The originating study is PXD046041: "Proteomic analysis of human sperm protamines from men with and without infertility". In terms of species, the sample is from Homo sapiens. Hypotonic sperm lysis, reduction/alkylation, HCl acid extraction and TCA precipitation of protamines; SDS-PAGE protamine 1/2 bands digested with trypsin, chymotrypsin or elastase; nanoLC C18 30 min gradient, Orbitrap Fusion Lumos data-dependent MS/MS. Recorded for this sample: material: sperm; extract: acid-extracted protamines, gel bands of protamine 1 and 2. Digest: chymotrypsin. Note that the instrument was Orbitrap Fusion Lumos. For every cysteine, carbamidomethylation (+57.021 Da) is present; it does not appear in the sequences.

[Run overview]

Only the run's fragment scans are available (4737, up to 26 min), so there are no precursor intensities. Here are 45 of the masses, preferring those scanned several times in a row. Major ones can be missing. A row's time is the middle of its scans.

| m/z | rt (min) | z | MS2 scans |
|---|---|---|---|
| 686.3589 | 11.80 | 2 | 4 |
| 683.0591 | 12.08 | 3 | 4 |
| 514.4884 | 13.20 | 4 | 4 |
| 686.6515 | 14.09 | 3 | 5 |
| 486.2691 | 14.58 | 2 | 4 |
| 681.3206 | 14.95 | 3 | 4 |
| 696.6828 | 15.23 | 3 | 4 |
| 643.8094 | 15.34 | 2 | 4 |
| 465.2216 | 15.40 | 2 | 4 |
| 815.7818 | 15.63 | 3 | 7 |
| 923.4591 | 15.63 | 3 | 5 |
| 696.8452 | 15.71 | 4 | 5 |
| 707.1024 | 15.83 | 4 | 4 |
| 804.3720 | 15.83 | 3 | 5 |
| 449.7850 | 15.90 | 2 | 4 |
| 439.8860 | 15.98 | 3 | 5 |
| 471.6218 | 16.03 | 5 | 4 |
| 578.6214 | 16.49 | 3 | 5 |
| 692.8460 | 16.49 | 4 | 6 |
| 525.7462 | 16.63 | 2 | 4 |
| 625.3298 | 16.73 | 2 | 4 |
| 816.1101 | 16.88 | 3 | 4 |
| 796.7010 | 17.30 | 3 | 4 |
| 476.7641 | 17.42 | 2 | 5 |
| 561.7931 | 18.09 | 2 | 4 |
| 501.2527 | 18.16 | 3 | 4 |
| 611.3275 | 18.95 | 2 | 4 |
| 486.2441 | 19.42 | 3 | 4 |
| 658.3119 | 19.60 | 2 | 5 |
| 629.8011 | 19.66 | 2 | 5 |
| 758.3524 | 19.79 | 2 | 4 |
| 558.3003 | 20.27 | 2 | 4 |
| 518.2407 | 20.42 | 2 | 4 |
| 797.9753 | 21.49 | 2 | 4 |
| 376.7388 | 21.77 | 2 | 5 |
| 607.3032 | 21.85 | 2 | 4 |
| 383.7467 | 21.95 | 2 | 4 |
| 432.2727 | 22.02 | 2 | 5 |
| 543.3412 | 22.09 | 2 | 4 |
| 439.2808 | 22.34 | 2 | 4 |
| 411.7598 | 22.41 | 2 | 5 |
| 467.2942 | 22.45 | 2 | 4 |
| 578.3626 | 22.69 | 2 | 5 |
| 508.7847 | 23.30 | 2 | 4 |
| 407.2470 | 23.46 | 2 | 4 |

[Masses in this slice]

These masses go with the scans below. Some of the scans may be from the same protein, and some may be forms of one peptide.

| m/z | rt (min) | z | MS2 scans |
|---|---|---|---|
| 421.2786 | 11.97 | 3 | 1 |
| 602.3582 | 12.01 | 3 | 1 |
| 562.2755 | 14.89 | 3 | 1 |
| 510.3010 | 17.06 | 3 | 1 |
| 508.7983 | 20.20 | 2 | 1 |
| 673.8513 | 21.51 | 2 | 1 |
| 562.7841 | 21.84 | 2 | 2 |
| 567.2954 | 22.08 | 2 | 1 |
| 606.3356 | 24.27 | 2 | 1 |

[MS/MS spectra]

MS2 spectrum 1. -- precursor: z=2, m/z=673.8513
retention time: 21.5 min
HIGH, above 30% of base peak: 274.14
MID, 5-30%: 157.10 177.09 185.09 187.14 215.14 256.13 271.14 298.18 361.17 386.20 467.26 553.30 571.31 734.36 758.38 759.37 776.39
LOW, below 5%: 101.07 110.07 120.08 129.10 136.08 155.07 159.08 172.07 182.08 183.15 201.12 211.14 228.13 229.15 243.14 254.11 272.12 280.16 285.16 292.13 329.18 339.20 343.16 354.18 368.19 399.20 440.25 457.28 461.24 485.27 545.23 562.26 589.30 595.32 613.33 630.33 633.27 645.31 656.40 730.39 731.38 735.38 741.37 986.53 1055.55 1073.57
Proposed sequence: TINGVQYPLSPSA
Chance of being right: 99%
Labelled peaks:
mz,ion
101.07,immonium Q
129.10,int. GV-CO
136.08,immonium Y
157.10,int. GV
159.08,y2-H2O
172.07,int. NG
177.09,y2
183.15,int. PL-CO
185.09,int. SP
187.14,a2
201.12,int. LS
211.14,int. PL
215.14,b2
228.13,int. IN
254.11,int. SPS-H2O
256.13,y3-H2O
271.14,int. NGV
272.12,int. SPS
274.14,y3
280.16,int. PLS-H2O
285.16,int. ING
292.13,int. QY
298.18,int. PLS
329.18,b3
343.16,y4-H2O
361.17,y4
368.19,b4-H2O
386.20,b4
399.20,int. NGVQ
461.24,int. YPLS
467.26,b5-H2O
485.27,b5
553.30,y6-H2O
571.31,y6
595.32,b6-H2O
613.33,b6
734.36,y7
758.38,b7-H2O
759.37,b7-NH3
776.39,b7
986.53,b9
1055.55,b10-H2O
1073.57,b10

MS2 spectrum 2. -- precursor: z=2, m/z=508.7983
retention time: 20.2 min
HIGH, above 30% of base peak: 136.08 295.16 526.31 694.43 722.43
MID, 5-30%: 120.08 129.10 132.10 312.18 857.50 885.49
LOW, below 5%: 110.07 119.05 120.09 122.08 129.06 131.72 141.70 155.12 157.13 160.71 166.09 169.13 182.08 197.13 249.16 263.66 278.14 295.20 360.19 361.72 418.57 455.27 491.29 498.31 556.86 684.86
Proposed sequence: RIGAGAPVYL
Chance of being right: 99%
Labelled peaks:
mz,ion
129.06,int. GA
132.10,y1
136.08,immonium Y
169.13,int. PV-CO
197.13,int. PV
263.66,b6++
295.16,y2
312.18,b7++
360.19,int. PVY
361.72,b8++
455.27,b5
491.29,y4
498.31,a6
526.31,b6
694.43,a8
722.43,b8
857.50,a9
885.49,b9

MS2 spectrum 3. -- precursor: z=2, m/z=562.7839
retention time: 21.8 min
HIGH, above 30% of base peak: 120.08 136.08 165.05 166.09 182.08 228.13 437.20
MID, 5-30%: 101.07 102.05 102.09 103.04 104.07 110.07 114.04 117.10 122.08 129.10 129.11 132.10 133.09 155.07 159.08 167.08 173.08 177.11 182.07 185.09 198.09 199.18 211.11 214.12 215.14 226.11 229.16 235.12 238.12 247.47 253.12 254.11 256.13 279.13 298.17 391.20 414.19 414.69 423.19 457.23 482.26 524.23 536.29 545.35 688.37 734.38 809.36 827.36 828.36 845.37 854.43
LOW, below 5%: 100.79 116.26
Proposed sequence: VQYPLSPSAY
Chance of being right: 99%
Labelled peaks:
mz,ion
101.07,immonium Q
136.08,immonium Y
182.08,y1
211.11,b2-NH3
228.13,b2
238.12,int. PSA-H2O
253.12,y2
256.13,int. PSA
298.17,int. PLS
391.20,b3
437.20,y4
482.26,int. PLSPS
524.23,y5
688.37,b6
734.38,y7
854.43,b8-H2O

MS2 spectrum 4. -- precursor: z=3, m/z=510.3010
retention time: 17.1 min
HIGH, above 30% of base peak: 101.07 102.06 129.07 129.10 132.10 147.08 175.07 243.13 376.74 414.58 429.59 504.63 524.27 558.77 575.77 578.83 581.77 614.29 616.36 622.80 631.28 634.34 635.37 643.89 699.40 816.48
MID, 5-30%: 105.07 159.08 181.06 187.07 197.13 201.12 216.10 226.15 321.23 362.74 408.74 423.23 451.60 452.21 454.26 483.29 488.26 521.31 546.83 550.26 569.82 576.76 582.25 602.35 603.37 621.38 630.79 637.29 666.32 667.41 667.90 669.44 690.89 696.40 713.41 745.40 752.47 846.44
Proposed sequence: AKRVTIM[Oxidation]PKDIQL
Chance of being right: 99%
Labelled peaks:
mz,ion
101.07,immonium Q
132.10,y1
243.13,y2-NH3
408.74,b7++
454.26,int. PKDI
488.26,y4
504.63,p-NH3+++
521.31,b9++
569.82,b10-H2O++
578.83,b10++
616.36,y5
635.37,b11++
669.44,b6
690.89,b12-NH3++
696.40,y6-NH3
699.40,b12++
713.41,y6
752.47,b7-CH4SO
816.48,b7

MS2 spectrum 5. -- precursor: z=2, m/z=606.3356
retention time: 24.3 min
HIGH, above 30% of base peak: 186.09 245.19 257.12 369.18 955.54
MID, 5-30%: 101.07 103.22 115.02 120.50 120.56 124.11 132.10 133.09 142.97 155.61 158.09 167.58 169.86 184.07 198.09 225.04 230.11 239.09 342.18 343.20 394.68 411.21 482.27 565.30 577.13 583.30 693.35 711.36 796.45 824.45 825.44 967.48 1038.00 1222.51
Proposed sequence: NAAPGVDLTQLL
Chance of being right: 85%
Labelled peaks:
mz,ion
101.07,immonium Q
132.10,y1
158.09,a2
186.09,b2
245.19,y2
257.12,b3
343.20,int. LTQ
369.18,int. PGVD
583.30,int. PGVDLT
955.54,y9
967.48,b10

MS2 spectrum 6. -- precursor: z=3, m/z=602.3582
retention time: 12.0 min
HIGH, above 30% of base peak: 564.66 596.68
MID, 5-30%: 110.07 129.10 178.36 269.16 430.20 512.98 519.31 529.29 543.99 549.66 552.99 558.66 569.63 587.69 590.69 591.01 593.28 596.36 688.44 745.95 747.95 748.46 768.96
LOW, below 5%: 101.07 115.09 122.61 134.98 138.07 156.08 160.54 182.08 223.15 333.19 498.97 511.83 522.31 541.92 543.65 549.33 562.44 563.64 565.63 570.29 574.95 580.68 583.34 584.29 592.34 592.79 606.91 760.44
Proposed sequence: ASRDNKKTRIIPRHL
Chance of being right: 90%
Labelled peaks:
mz,ion
110.07,immonium H
269.16,y2
430.20,b4
522.31,y4
529.29,b9++
549.66,y13+++
596.36,p-H2O+++
596.68,p-NH3+++
688.44,y11++
745.95,y12++
760.44,b13-NH3++
768.96,b13++

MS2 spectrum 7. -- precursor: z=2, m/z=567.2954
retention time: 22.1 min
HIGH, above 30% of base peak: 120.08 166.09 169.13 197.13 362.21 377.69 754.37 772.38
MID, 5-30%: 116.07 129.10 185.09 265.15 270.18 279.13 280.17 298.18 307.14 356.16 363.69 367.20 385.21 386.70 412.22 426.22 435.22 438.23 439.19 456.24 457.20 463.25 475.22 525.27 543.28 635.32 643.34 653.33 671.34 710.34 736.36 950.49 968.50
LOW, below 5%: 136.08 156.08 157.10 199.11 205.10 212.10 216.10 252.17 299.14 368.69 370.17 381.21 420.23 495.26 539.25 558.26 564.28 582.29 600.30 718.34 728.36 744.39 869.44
Proposed sequence: PSISASGATPVF
Chance of being right: 99%
Labelled peaks:
mz,ion
120.08,immonium F
157.10,a2
166.09,y1
169.13,int. PV-CO
185.09,b2
197.13,int. PV
199.11,int. TP
216.10,int. ASG
265.15,y2
270.18,a3
280.17,b3-H2O
298.18,b3
362.21,y3
367.20,b4-H2O
385.21,b4
438.23,b5-H2O
456.24,b5
463.25,y4
525.27,b6-H2O
543.28,b6
582.29,b7-H2O
600.30,b7
643.34,a8
653.33,b8-H2O
671.34,b8
744.39,a9
754.37,b9-H2O
772.38,b9
869.44,b10
950.49,b11-H2O
968.50,b11

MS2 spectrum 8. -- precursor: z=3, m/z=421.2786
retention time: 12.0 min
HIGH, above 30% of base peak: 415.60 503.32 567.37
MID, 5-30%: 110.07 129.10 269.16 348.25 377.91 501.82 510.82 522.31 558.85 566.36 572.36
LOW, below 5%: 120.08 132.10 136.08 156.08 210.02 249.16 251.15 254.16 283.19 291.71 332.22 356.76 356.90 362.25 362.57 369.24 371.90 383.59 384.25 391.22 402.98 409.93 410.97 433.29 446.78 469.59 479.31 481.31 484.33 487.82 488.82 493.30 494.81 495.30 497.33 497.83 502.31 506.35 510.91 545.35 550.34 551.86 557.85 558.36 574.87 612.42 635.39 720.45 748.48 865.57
Relative to scan 6, this peptide measures about 543.24 Da lighter. Shared peaks include that scan's y2 and y4. Shifted by that mass, divided by the ion's charge: scan 6's b13++ to 497.33 (b8++ here).
Proposed sequence: KKTRIIPRHL
Chance of being right: 99%
Labelled peaks:
mz,ion
110.07,immonium H
129.10,b2++
132.10,y1
249.16,b4-NH3++
251.15,y2-H2O
254.16,int. PR
269.16,y2
362.25,b6-NH3++
391.22,int. PRH
415.60,p-NH3+++
484.33,int. TRII
488.82,b8-NH3++
497.33,b8++
497.83,b8++ iso1
503.32,y8++
522.31,y4
558.36,y9-H2O++
558.85,y9-NH3++
567.37,y9++
635.39,y5
748.48,y6

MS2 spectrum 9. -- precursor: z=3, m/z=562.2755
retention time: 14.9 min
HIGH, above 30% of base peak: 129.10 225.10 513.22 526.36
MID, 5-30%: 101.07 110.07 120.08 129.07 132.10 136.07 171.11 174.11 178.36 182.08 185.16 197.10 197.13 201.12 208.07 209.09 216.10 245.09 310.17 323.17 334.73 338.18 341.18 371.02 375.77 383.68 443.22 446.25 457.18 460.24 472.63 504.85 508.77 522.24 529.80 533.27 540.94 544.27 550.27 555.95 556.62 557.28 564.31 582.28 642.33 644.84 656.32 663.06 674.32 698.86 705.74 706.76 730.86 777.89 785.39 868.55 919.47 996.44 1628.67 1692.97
Proposed sequence: SHLGRPDGVPM[Oxidation]PDKY
Chance of being right: 99%
Labelled peaks:
mz,ion
110.07,immonium H
136.07,immonium Y
182.08,y1
197.10,a2
225.10,b2
310.17,y2
338.18,b3
341.18,int. PDK
383.68,y6++
460.24,b9++
508.77,b10++
533.27,y14+++
540.94,p-CH4SO+++
582.28,b11++
674.32,y12++
698.86,y13-CH4SO++
730.86,y13++
919.47,b9

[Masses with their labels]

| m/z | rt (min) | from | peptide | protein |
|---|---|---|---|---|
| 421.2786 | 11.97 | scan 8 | KKTRIIPRHL | H2AC1 (or a close relative) |
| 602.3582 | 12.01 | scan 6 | ASRDNKKTRIIPRHL | H2AC1 |
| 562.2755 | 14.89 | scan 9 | SHLGRPDGVPM[Oxidation]PDKY | PGK2 (or a close relative) |
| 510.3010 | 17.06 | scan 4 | AKRVTIM[Oxidation]PKDIQL | H3C1 (or a close relative) |
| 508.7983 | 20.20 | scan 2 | RIGAGAPVYL | H2AC1 |
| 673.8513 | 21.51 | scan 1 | TINGVQYPLSPSA | PGA of Sus scrofa, a contaminant |
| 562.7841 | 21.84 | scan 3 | VQYPLSPSAY | PGA of Sus scrofa, a contaminant |
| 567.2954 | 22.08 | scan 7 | PSISASGATPVF | PGA of Sus scrofa, a contaminant |
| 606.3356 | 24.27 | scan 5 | NAAPGVDLTQLL | KRT10 (or a close relative), a contaminant |

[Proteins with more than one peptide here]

- Scans 1, 3 and 7: 3 peptides of Pepsin A (PGA, P00791, Sus scrofa), a common contaminant. These scans cover residues 185-196 and 320-333 of its 385 residues.
- Scans 2, 6 and 8: 3 peptides of Histone H2A type 1-A (H2AC1, Q96QV6). These scans cover residues 43-52 and 70-84 of its 131 residues. 1 of the peptides could also come from a close relative.